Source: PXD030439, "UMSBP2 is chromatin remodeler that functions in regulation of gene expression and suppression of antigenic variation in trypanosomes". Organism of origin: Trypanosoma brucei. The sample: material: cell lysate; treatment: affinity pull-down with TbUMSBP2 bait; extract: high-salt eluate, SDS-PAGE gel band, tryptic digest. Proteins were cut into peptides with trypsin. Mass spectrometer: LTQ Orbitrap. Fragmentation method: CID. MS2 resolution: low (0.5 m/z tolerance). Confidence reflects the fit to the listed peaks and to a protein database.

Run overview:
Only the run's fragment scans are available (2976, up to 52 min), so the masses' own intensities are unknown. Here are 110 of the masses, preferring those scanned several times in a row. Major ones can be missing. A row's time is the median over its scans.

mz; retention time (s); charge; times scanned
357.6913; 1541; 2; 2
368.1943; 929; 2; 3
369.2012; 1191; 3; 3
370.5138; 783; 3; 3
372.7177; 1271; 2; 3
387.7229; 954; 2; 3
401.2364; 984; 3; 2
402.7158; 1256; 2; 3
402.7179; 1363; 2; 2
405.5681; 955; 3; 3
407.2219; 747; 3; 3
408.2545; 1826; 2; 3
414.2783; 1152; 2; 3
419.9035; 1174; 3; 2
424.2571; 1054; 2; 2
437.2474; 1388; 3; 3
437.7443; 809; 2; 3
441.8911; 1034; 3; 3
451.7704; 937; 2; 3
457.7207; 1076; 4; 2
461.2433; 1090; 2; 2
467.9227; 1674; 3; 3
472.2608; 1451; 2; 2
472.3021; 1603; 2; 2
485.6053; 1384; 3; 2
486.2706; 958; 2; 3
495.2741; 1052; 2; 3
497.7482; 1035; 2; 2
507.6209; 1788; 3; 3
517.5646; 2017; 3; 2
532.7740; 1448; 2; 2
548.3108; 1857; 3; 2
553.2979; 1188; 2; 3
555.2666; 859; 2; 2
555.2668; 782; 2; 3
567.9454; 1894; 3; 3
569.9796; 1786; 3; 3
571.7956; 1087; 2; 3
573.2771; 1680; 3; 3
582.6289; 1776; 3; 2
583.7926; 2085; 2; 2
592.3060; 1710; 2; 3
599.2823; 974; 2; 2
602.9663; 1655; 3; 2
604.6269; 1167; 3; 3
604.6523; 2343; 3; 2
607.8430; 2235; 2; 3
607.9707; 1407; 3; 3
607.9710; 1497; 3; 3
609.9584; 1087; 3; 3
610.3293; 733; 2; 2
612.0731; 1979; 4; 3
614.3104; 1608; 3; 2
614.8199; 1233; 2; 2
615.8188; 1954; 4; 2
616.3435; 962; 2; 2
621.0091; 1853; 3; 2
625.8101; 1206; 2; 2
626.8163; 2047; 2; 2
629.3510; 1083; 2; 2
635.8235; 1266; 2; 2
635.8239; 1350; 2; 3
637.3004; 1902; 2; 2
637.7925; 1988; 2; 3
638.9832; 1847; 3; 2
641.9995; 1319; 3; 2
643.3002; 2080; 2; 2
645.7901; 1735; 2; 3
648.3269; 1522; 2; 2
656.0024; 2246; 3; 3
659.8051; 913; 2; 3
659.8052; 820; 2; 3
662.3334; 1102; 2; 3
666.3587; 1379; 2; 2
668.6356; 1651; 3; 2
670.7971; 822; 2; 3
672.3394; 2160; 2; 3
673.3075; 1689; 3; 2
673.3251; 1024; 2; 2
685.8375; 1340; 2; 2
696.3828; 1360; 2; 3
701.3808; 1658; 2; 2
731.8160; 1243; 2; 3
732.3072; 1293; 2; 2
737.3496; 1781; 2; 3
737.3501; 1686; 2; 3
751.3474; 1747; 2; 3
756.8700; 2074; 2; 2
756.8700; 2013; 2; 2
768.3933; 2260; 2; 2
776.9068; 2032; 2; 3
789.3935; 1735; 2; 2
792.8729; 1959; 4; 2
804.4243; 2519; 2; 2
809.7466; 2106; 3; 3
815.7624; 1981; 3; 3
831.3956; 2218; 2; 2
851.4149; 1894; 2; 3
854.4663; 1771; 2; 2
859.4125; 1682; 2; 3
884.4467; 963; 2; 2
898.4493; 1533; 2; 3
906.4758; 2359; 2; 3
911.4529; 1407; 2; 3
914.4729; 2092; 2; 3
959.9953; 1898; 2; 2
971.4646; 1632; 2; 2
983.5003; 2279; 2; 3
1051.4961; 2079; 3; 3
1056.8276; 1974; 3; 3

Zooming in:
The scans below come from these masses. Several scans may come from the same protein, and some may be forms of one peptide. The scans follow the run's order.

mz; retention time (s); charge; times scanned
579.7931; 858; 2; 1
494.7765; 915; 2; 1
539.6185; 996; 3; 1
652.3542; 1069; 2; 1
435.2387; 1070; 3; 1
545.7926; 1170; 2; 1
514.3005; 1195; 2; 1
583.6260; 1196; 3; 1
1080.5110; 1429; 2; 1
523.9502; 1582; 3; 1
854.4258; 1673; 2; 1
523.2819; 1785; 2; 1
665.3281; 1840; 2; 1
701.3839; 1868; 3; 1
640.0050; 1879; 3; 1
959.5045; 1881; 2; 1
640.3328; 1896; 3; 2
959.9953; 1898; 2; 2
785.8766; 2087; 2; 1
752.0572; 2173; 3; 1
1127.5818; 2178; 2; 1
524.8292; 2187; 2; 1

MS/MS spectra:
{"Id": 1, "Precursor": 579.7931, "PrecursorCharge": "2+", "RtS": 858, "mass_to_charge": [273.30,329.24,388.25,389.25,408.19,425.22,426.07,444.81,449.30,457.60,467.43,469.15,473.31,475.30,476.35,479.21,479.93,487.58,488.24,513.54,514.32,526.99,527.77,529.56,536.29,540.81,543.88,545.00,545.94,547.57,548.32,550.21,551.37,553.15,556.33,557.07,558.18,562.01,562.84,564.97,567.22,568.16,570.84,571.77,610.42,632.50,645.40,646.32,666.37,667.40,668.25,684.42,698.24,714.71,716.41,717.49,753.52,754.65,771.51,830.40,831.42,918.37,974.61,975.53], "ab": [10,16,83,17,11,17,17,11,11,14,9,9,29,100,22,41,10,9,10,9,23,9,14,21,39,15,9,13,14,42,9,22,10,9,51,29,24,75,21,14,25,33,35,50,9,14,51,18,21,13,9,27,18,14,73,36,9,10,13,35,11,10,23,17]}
Match: SPGSNAAVSPGSK (0.99)
Assignments: b4 at 329.24; y4 at 388.25; y4 isotope at 389.25; b5-H2O at 425.22; y5 at 475.30; y5 isotope at 476.35; b6 at 514.32; y12++ at 536.29; b7-H2O at 567.22; prec-H2O++ at 570.84; prec-NH3++ at 571.77; y7 at 645.40; y7 isotope at 646.32; b8-H2O at 666.37; b8 at 684.42; y8 at 716.41; y8 isotope at 717.49; y9 at 830.40; y9 isotope at 831.42; y11 at 974.61; y11 isotope at 975.53

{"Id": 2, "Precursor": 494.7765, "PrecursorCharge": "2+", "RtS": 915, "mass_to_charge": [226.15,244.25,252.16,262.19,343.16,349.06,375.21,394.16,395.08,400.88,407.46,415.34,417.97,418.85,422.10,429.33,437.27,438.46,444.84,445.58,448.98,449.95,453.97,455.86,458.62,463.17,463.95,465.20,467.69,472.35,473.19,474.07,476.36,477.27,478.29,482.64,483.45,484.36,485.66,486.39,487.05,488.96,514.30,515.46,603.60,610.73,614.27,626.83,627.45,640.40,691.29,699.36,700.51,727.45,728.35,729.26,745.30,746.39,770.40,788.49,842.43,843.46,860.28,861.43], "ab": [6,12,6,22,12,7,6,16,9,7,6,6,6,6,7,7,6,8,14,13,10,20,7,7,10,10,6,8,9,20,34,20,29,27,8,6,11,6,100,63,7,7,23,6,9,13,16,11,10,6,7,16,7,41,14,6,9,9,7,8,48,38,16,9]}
Match: LSREQIDK (0.80)
Assignments: y4++ at 252.16; y2 at 262.19; y3 at 375.21; y7++ at 438.46; prec-H2O++ at 485.66; b5 at 614.27; b6 at 727.45; b6 isotope at 728.35; y6-H2O at 770.40; y6 at 788.49; b7 at 842.43

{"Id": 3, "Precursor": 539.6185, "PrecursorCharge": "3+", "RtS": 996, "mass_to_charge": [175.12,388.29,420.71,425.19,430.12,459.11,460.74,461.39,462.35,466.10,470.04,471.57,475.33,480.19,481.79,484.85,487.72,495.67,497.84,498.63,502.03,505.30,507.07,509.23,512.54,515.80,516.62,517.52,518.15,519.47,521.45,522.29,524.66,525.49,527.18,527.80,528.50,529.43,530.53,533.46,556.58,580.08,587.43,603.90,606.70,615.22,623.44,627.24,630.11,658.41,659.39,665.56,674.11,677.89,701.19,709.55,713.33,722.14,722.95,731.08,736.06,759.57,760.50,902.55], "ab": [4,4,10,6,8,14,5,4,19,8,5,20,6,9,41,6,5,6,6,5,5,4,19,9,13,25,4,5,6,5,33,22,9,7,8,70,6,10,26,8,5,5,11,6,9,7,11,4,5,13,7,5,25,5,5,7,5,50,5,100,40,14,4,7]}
Match: GVNTNRDTTAQAIQK (0.99)
Assignments: y3 at 388.29; b8-H2O++ at 420.71; y4 at 459.11; b9++ at 480.19; b10-H2O++ at 507.07; b10++ at 515.80; y5 at 587.43; y11++ at 623.44; y6 at 658.41; y6 isotope at 659.39; y12++ at 674.11; y13-H2O++ at 722.14; y13++ at 731.08; b14++ at 736.06; y7 at 759.57; y7 isotope at 760.50

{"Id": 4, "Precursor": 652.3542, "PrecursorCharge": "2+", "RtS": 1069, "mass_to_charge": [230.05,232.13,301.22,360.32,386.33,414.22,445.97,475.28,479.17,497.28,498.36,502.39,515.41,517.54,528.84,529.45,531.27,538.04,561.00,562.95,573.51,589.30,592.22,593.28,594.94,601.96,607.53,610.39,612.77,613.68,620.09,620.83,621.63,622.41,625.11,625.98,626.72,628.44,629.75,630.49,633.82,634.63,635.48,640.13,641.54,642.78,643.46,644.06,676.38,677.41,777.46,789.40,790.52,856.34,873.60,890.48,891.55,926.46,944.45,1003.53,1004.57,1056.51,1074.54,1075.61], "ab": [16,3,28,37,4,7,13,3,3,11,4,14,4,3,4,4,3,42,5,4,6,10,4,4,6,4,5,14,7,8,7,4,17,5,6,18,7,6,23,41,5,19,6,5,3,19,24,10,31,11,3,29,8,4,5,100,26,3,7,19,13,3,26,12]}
Match: TQAITISNDKGR (0.99)
Assignments: b2 at 230.05; y2 at 232.13; b3 at 301.22; y3 at 360.32; b4 at 414.22; y8++ at 445.97; y4 at 475.28; b5-H2O at 497.28; y9++ at 502.39; b5 at 515.41; y10++ at 538.04; y5 at 589.30; y11++ at 601.96; b6-H2O at 610.39; b6 at 628.44; prec-H2O++ at 643.46; y6 at 676.38; y6 isotope at 677.41; y7 at 789.40; y7 isotope at 790.52; y8 at 890.48; y8 isotope at 891.55; b9-H2O at 926.46; b9 at 944.45; y9 at 1003.53; y9 isotope at 1004.57; y10-H2O at 1056.51; y10 at 1074.54; y10 isotope at 1075.61

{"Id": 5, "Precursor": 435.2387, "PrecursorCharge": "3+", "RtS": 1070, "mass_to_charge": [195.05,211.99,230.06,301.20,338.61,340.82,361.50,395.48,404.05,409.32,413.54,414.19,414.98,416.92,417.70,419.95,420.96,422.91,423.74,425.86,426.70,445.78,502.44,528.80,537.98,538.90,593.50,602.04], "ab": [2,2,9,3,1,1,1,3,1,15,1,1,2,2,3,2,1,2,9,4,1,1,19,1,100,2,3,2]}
The same neutral mass as scan 4, in a different charge state and at about the same time. Recurring here: that scan's b2, b3, y9++ and y10++.
Match: TQAITISNDKGR (0.99)
Assignments: b2 at 230.06; b3 at 301.20; y7++ at 395.48; y9++ at 502.44; y10++ at 537.98

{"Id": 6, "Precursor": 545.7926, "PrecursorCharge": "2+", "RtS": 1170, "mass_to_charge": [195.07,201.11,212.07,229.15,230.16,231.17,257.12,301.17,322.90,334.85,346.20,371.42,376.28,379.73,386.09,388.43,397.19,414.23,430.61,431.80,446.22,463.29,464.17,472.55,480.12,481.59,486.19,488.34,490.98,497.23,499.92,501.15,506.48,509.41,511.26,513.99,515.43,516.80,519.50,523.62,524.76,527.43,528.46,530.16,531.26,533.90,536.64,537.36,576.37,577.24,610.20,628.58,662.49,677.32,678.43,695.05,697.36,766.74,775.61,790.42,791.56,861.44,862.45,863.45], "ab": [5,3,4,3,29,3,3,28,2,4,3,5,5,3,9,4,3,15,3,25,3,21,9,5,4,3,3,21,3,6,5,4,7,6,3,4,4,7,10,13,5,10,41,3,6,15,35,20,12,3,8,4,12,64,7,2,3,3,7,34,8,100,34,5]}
Against scan 4, this peptide measures about 213.12 Da lighter. Recurring here: scan 4's b2, b3, b4 and b5. Moved by the same mass: that scan's y5 to 376.28 (y3 here), y6 to 463.29 (y4 here), y7 to 576.37 (y5 here), y8 to 677.32 (y6 here), y9 to 790.42 (y7 here).
Match: TQAITISNDK (0.99)
Assignments: b2-H2O at 212.07; b2 at 230.16; b3 at 301.17; y3 at 376.28; b4-NH3 at 397.19; b4 at 414.23; y4-NH3 at 446.22; y4 at 463.29; b5-H2O at 497.23; b5 at 515.43; prec-H2O++ at 536.64; y5 at 576.37; y5 isotope at 577.24; y6 at 677.32; y6 isotope at 678.43; b7-H2O at 697.36; y7 at 790.42; y7 isotope at 791.56; y8 at 861.44; y8 isotope at 862.45

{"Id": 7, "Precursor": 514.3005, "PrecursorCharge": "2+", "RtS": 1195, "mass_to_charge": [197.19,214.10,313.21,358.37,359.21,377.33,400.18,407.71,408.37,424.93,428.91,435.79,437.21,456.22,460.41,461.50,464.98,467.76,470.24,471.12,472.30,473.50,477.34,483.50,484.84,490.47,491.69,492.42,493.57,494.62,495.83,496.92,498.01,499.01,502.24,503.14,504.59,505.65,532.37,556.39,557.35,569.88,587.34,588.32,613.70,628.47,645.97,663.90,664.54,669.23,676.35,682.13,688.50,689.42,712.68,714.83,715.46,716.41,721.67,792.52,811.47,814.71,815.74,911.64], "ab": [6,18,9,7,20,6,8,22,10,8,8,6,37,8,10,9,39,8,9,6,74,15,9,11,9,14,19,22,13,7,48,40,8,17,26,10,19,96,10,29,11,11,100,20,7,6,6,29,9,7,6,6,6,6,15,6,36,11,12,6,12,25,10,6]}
Match: VNVKDLPSR (0.99)
Assignments: b2-NH3 at 197.19; b2 at 214.10; b3 at 313.21; y6++ at 358.37; y3 at 359.21; y8++ at 464.98; y4 at 472.30; prec-H2O++ at 505.65; b5 at 556.39; b5 isotope at 557.35; y5 at 587.34; y5 isotope at 588.32; y6 at 715.46; y6 isotope at 716.41; y8-NH3 at 911.64

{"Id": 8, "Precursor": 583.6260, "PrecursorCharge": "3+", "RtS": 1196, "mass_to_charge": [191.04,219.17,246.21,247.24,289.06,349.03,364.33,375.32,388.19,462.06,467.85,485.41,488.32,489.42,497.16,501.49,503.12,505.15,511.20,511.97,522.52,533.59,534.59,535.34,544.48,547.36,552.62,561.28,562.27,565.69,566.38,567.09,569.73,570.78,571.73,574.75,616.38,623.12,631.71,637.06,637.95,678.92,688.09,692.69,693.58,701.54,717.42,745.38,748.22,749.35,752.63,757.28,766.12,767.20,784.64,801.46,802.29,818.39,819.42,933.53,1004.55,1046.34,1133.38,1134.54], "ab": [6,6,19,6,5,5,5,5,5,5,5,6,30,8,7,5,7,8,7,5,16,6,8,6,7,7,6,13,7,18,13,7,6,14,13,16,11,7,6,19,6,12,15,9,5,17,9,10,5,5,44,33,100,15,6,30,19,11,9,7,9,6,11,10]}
Match: FAEEDRANAEKIEAR (0.99)
Assignments: a2 at 191.04; b2 at 219.17; y2 at 246.21; y4 at 488.32; y4 isotope at 489.42; y9++ at 501.49; y10-NH3++ or y10-H2O++ at 570.78; y5 at 616.38; y11++ at 637.06; b12-H2O++ at 678.92; b12++ at 688.09; y12++ at 701.54; y6 at 745.38; b6 at 748.22; b13++ at 752.63; y13++ at 766.12; y14++ at 801.46; b8 at 933.53; b9 at 1004.55; b10 at 1133.38

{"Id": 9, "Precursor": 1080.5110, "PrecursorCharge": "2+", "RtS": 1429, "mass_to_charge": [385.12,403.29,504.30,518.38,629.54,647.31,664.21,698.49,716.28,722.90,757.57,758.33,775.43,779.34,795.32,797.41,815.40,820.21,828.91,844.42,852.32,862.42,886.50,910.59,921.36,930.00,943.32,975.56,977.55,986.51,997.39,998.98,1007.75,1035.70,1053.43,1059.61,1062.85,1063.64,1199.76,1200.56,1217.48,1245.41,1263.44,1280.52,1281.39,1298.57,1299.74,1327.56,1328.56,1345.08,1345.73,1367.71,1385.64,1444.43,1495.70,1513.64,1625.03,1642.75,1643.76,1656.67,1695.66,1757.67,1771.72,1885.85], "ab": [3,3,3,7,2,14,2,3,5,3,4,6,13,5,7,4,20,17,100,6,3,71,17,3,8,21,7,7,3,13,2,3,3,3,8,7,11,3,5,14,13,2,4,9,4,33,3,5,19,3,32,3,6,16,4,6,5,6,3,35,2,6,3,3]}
Match: STLSDPDVQQNISQEDQQK (0.99)
Assignments: y3-H2O at 385.12; y3 at 403.29; b5 at 504.30; y4 at 518.38; y5 at 647.31; b7-H2O at 698.49; b7 at 716.28; y12++ at 722.90; y6-NH3 at 758.33; y6 at 775.43; b8-H2O at 797.41; b8 at 815.40; y14-H2O++ at 820.21; y14++ at 828.91; y7-H2O at 844.42; y7 at 862.42; y15++ at 886.50; y16++ at 930.00; b9 at 943.32; y8 at 975.56; y17++ at 986.51; b10-H2O at 1053.43; y10-NH3 at 1200.56; y10 at 1217.48; b12-H2O at 1280.52; b12-H2O isotope at 1281.39; b12 at 1298.57; b12 isotope at 1299.74; y11-H2O at 1327.56; y11-NH3 at 1328.56; y11 at 1345.73; b13-H2O at 1367.71; b13 at 1385.64; y12 at 1444.43; b14-H2O at 1495.70; b14 at 1513.64; b15 at 1642.75; b15 isotope at 1643.76; y14 at 1656.67; b16 at 1757.67; y15 at 1771.72; b17 at 1885.85

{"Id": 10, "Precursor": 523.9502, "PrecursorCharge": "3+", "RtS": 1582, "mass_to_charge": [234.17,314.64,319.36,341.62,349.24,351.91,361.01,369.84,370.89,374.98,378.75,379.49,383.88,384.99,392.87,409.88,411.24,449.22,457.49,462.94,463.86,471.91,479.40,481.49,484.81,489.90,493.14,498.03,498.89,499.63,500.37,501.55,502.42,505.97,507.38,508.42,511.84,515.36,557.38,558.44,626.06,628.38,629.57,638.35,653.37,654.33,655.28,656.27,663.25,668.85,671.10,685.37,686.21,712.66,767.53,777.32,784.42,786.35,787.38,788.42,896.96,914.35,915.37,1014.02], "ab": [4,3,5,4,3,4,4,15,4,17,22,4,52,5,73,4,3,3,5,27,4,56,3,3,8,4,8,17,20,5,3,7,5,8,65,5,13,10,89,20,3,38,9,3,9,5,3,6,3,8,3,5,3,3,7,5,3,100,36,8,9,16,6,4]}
Match: unidentified

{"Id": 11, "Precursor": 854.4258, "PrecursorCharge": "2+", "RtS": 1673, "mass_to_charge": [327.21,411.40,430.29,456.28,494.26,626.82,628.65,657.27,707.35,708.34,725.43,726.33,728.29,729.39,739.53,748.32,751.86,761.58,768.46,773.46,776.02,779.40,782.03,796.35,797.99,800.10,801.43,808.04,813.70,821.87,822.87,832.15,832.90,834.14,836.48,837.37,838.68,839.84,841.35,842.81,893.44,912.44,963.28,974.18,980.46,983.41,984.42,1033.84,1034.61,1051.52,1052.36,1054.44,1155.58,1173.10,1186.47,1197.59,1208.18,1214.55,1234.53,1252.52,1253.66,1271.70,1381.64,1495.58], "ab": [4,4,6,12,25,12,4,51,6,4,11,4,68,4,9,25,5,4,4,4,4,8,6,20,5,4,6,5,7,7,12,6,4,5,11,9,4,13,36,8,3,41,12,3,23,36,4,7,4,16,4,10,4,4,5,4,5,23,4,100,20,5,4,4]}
Match: IVNEPTAAAIAYGM(ox)DR (0.99)
Assignments: b3 at 327.21; b4 at 456.28; y4 at 494.26; y12++ at 626.82; y5 at 657.27; b7-H2O at 707.35; b7 at 725.43; b7 isotope at 726.33; y6 at 728.29; y6 isotope at 729.39; y14-H2O++ at 739.53; y14++ at 748.32; a8 at 768.46; b8-NH3 at 779.40; b8 at 796.35; y15++ at 797.99; y7 at 841.35; y8 at 912.44; b10 at 980.46; y9 at 983.41; y9 isotope at 984.42; b11 at 1051.52; b11 isotope at 1052.36; y10 at 1054.44; y11 at 1155.58; b12-NH3 at 1197.59; b12 at 1214.55; y12-H2O at 1234.53; y12 at 1252.52; b13 at 1271.70; y13 at 1381.64; y14 at 1495.58

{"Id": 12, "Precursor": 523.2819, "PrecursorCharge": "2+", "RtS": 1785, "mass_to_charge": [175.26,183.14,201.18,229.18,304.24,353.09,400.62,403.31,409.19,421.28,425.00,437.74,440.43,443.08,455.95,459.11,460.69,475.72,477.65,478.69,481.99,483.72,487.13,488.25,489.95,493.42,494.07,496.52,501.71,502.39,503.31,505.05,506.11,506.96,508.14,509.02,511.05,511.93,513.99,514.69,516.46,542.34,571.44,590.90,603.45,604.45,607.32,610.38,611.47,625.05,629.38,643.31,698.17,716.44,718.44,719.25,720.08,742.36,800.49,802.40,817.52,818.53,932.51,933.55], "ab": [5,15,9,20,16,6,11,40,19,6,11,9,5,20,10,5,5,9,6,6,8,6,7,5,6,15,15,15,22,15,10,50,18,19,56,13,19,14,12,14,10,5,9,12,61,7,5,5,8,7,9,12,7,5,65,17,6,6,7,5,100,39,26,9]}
Match: IDVDSLVER (0.99)
Assignments: y1 at 175.26; a2 at 201.18; b2 at 229.18; y2 at 304.24; y3 at 403.31; y4 at 516.46; y5 at 603.45; y5 isotope at 604.45; b6 at 643.31; y6 at 718.44; y6 isotope at 719.25; b7 at 742.36; y7-NH3 at 800.49; y7 at 817.52; y7 isotope at 818.53; y8 at 932.51; y8 isotope at 933.55

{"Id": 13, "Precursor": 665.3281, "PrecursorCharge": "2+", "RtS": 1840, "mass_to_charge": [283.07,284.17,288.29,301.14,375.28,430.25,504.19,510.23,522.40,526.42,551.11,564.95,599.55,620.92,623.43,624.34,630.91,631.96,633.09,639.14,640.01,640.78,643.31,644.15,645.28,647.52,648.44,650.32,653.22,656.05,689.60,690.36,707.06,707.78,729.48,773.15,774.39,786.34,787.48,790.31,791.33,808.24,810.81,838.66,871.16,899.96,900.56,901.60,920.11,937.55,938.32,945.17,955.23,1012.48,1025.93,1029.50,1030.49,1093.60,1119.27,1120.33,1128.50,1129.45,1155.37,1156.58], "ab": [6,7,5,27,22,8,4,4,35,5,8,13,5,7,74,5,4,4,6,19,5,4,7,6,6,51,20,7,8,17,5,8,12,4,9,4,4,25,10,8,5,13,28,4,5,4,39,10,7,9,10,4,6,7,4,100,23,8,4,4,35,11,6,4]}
Match: NSVENYTFSLR (0.99)
Assignments: b3-H2O at 283.07; b3-NH3 at 284.17; y2 at 288.29; b3 at 301.14; y3 at 375.28; b4 at 430.25; y4 at 522.40; y9++ at 564.95; y5 at 623.43; y5 isotope at 624.34; b6-NH3 at 690.36; b6 at 707.06; y6 at 786.34; y6 isotope at 787.48; b7-H2O at 790.31; b7 at 808.24; y7 at 900.56; y7 isotope at 901.60; b8-H2O at 937.55; b8-NH3 at 938.32; y8-NH3 at 1012.48; y8 at 1029.50; y8 isotope at 1030.49; y9 at 1128.50; y9 isotope at 1129.45

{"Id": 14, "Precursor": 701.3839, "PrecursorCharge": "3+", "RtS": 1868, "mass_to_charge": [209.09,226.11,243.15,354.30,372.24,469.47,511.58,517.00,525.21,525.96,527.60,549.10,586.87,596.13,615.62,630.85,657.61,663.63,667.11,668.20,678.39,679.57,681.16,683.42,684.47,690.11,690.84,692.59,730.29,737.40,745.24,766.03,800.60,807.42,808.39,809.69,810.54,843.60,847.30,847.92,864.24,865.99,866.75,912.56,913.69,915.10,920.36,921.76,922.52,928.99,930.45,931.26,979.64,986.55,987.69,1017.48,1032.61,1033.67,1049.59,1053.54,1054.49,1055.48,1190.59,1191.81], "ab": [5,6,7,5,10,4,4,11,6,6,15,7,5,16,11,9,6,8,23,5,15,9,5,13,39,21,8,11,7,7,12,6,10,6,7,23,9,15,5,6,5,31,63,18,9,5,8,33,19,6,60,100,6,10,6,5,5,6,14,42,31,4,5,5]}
Match: NKEIEQVAHPILSAYYVK (0.99)
Assignments: b2-NH3 at 226.11; b2 at 243.15; b3-H2O at 354.30; b3 at 372.24; y9++ at 527.60; y10-H2O++ at 586.87; y10++ at 596.13; y17+++ at 663.63; y12++ at 681.16; y13++ at 745.24; b14++ at 766.03; y14-H2O++ at 800.60; y14++ at 809.69; y7 at 843.60; y15++ at 865.99; b8 at 912.56; b8 isotope at 913.69; y16-H2O++ at 921.76; b16++ at 928.99; y16++ at 930.45; b9 at 1049.59; y9 at 1053.54; y9 isotope at 1054.49; y10 at 1190.59

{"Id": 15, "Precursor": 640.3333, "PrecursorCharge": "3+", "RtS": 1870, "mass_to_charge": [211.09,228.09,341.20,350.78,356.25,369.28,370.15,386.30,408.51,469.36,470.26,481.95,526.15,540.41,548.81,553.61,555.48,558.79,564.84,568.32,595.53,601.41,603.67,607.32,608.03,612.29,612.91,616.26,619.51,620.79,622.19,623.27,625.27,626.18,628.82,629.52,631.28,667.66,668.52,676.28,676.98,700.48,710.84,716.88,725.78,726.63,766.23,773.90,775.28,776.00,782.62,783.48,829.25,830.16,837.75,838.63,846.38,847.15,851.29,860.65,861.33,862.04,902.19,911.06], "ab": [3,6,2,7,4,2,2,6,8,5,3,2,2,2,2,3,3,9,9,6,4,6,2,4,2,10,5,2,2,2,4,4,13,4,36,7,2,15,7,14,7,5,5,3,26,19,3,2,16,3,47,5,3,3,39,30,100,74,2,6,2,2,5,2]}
Match: VQQLVQNFFN(deam)GKEPNR (0.95)
Assignments: b2-NH3 at 211.09; b2 at 228.09; b3 at 356.25; y3 at 386.30; b4 at 469.36; y8++ at 481.95; y9++ at 555.48; y14-H2O+++ at 558.79; y14+++ at 564.84; b5 at 568.32; y10++ at 612.29; y5-H2O at 625.27; y5-H2O isotope at 626.18; y11-H2O++ or y11-NH3++ at 667.66; y11++ at 676.28; y6 at 700.48; y12++ at 725.78; y13++ at 782.62; y14++ at 846.38

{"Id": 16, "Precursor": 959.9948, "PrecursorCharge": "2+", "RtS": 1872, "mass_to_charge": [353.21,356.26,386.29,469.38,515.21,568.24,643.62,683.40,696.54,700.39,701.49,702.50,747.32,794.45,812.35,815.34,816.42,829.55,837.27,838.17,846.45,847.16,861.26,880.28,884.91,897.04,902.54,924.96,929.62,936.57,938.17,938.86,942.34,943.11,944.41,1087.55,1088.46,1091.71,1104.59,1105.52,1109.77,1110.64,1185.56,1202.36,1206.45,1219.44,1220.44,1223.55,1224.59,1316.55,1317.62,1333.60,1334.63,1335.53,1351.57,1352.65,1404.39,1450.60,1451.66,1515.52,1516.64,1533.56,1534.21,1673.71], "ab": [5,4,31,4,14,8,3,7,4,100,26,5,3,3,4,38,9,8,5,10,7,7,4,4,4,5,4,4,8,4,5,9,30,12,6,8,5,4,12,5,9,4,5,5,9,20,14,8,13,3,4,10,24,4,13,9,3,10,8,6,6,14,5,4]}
The same neutral mass as scan 15, at another charge and at about the same time. Shared peaks include that scan's b3, b4, b5, y3, y6 and y14++.
Match: VQQLVQNFFN(deam)GKEPNR (0.98)
Assignments: b3 at 356.26; y3 at 386.29; b4 at 469.38; y4 at 515.21; b5 at 568.24; y6-NH3 at 683.40; b6 at 696.54; y6 at 700.39; y6 isotope at 701.49; y7 at 815.34; y7 isotope at 816.42; y14++ at 846.45; y8-H2O at 944.41; b9-NH3 at 1087.55; b9-NH3 isotope at 1088.46; b9 at 1104.59; b9 isotope at 1105.52; y9 at 1109.77; y9 isotope at 1110.64; y10-NH3 at 1206.45; b10 at 1219.44; b10 isotope at 1220.44; y10 at 1223.55; y11-H2O at 1333.60; y11-NH3 at 1334.63; y11-NH3 isotope at 1335.53; y11 at 1351.57; y11 isotope at 1352.65; y12 at 1450.60; y12 isotope at 1451.66; b13 at 1533.56; y14-H2O at 1673.71

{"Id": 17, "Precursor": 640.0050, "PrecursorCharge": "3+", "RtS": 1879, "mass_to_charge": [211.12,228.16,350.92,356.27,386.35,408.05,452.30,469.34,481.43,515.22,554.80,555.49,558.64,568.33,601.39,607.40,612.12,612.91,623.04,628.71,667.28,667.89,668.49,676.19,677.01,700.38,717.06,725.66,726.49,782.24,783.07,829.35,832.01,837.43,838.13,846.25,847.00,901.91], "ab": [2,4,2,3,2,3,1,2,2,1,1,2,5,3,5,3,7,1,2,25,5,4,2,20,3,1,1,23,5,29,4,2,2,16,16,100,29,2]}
Against scan 16, this peptide measures about 0.98 Da lighter. Shared peaks include that scan's b3, b5, y3 and y14++.
Match: VQQLVQNFFNGKEPNR (0.99)
Assignments: b2 at 228.16; y6++ at 350.92; b3 at 356.27; y3 at 386.35; b5 at 568.33; y10++ at 612.12; y11++ at 676.19; y12++ at 725.66; y13++ at 782.24; y14++ at 846.25

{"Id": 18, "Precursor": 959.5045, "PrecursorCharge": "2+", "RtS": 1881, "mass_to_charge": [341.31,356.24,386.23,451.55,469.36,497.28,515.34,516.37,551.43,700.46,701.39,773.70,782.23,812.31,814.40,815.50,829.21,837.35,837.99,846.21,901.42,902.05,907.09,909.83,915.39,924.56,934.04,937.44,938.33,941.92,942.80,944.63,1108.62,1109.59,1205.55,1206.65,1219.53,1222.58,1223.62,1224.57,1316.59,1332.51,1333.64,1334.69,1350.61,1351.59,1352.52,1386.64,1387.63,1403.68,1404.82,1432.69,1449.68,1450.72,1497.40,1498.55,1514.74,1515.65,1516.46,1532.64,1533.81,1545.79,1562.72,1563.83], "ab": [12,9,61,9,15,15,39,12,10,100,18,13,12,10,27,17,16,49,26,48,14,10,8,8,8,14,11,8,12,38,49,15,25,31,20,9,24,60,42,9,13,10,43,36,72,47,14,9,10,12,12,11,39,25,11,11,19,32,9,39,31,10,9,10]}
Same neutral mass as scan 17, at another charge and at about the same time. The peaks in common include scan 17's b3, y3 and y14++.
Match: VQQLVQNFFNGKEPNR (0.99)
Assignments: b3 at 356.24; y3 at 386.23; b4 at 469.36; y4-H2O at 497.28; y4 at 515.34; y4 isotope at 516.37; b5-NH3 at 551.43; y6 at 700.46; y6 isotope at 701.39; y7 at 814.40; y7 isotope at 815.50; y14++ at 846.21; y9 at 1108.62; y10-NH3 at 1205.55; y10-NH3 isotope at 1206.65; y10 at 1222.58; y10 isotope at 1223.62; y11-NH3 at 1333.64; y11-NH3 isotope at 1334.69; y11 at 1350.61; y11 isotope at 1351.59; b12-NH3 at 1386.64; b12-NH3 isotope at 1387.63; b12 at 1403.68; b12 isotope at 1404.82; y12-NH3 at 1432.69; y12 at 1449.68; y12 isotope at 1450.72; b13-H2O at 1514.74; b13 at 1532.64; b13 isotope at 1533.81; y13-NH3 at 1545.79; y13 at 1562.72; y13 isotope at 1563.83

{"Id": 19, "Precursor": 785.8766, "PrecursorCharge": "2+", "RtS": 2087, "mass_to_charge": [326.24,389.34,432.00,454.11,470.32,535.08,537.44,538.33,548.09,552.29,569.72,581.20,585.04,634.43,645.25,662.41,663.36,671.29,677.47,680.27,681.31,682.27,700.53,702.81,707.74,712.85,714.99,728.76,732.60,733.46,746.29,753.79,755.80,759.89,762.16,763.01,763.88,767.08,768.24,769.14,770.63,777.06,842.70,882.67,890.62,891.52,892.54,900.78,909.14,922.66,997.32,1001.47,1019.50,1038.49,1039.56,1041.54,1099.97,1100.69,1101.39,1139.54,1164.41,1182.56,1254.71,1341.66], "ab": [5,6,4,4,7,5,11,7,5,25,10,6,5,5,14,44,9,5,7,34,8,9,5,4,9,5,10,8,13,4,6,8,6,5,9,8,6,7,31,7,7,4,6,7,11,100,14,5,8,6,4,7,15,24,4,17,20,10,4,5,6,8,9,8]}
Match: NDSDTFPLEYTIR (0.99)
Assignments: y3 at 389.34; y4 at 552.29; y11-H2O++ or b6-H2O at 662.41; b6 at 680.27; y12++ at 728.76; prec-H2O++ at 777.06; y7 at 891.52; y7 isotope at 892.54; b9-H2O at 1001.47; b9 at 1019.50; y8 at 1038.49; y8 isotope at 1039.56; y9 at 1139.54; b10 at 1182.56; y10 at 1254.71; y11 at 1341.66

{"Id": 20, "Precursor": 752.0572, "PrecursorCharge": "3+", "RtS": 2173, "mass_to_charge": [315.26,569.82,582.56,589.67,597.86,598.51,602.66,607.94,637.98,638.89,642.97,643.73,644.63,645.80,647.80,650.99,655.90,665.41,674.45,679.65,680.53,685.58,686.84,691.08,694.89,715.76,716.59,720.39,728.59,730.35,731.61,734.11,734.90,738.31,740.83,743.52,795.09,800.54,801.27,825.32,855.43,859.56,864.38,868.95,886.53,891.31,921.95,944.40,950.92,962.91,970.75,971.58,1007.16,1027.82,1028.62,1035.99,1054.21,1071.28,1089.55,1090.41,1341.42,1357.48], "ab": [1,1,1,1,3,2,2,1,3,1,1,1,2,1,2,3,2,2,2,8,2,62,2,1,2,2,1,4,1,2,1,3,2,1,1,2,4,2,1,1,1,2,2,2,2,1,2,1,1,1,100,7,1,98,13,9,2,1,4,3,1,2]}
Match: SINPDEAVAYGAAVQAHIVSGGK (0.90)
Assignments: y13++ at 597.86; y21+++ at 685.58; y20++ at 970.75; y21++ at 1027.82

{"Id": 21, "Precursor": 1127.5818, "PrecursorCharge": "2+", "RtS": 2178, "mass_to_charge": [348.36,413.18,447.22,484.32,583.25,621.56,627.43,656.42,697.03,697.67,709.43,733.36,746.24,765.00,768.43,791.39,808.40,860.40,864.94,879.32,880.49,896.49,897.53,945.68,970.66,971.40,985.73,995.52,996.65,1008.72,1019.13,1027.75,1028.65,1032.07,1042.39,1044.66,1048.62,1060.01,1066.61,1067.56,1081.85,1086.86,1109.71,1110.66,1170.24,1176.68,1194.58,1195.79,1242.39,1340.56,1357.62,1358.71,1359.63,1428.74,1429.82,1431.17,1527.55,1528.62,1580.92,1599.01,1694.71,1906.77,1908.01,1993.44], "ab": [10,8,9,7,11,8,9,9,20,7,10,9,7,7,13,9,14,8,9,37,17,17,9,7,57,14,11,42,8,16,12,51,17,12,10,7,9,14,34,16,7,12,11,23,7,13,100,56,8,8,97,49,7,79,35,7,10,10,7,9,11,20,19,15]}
Match: SINPDEAVAYGAAVQAHIVSGGK (0.99)
Assignments: y5 at 447.22; b6 at 656.42; y8 at 768.43; b8-H2O at 808.40; y18++ at 864.94; b9-H2O at 879.32; b9-H2O isotope at 880.49; y9 at 896.49; y20++ at 970.66; y10 at 995.52; y10 isotope at 996.65; y21++ at 1027.75; b10-H2O at 1042.39; y11-H2O at 1048.62; y11 at 1066.61; y11 isotope at 1067.56; y13-H2O at 1176.68; y13 at 1194.58; b13-NH3 at 1242.39; b14-H2O at 1340.56; y14 at 1357.62; y15 at 1428.74; y15 isotope at 1429.82; y17-H2O at 1580.92; y17 at 1599.01; b17 at 1694.71

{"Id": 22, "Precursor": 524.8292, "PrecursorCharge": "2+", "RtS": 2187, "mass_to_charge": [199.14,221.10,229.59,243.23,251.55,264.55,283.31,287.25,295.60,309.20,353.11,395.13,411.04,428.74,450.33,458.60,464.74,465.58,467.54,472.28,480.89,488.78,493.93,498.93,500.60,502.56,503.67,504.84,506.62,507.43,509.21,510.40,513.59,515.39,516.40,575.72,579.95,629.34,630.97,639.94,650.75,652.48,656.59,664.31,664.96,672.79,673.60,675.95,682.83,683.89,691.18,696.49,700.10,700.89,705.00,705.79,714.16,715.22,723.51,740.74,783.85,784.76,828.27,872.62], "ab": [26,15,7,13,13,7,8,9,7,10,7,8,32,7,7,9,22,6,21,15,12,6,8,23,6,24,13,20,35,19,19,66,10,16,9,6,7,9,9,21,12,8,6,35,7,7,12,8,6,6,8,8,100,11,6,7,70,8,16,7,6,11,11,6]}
Match: none found

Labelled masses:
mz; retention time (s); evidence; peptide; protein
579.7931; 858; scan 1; SPGSNAAVSPGSK; Tb07.22O10.840
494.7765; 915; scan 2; LSREQIDK (uncertain); Tb07.29K4.620, if the peptide is right
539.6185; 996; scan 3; GVNTNRDTTAQAIQK; SAM-dependent MTase RsmB/NOP-type domain-containing protein (Q384A7)
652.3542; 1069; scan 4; TQAITISNDKGR; Tb07.29K4.620
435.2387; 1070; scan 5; TQAITISNDKGR; Tb07.29K4.620
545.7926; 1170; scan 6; TQAITISNDK; Tb07.29K4.620
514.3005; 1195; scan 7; VNVKDLPSR; Tb07.22O10.840
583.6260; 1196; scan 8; FAEEDRANAEKIEAR; Tb07.29K4.620
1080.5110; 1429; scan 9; STLSDPDVQQNISQEDQQK; Tb07.29K4.620
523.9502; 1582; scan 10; unassigned; -
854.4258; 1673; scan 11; IVNEPTAAAIAYGM(ox)DR; Tb07.29K4.620
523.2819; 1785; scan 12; IDVDSLVER; SAM-dependent MTase RsmB/NOP-type domain-containing protein (Q384A7)
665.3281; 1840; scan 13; NSVENYTFSLR; Tb07.29K4.620
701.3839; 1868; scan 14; NKEIEQVAHPILSAYYVK; Tb07.29K4.620
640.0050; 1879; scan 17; VQQLVQNFFNGKEPNR; Tb07.29K4.620
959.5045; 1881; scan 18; VQQLVQNFFNGKEPNR; Tb07.29K4.620
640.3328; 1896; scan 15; VQQLVQNFFN(deam)GKEPNR; Tb07.29K4.620
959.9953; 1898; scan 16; VQQLVQNFFN(deam)GKEPNR; Tb07.29K4.620
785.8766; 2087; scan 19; NDSDTFPLEYTIR; SAM-dependent MTase RsmB/NOP-type domain-containing protein (Q384A7)
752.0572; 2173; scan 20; SINPDEAVAYGAAVQAHIVSGGK; Tb07.29K4.620
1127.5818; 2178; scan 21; SINPDEAVAYGAAVQAHIVSGGK; Tb07.29K4.620
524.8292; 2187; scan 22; unassigned; -

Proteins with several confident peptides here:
- Scans 1 and 7: 2 peptides of Uncharacterized protein (Tb07.22O10.840, Q57XL0). These scans cover residues 14-26 and 255-263 of its 453 residues.
- Scans 3, 12 and 19: 3 peptides of SAM-dependent MTase RsmB/NOP-type domain-containing protein (Tb11.01.0950, Q384A7). These scans cover residues 83-97, 187-195 and 523-535 of its 566 residues.
- Scans 4, 5, 6, 8, 9, 11, 13, 14, 15, 16, 17, 18, 20 and 21: 9 peptides of Heat shock 70 kDa protein, putative (Tb07.29K4.620, Q57VR7). These scans cover residues 171-186, 346-384, 498-509, 525-569 and 596-613 of its 639 residues. Scan 2 may belong here too.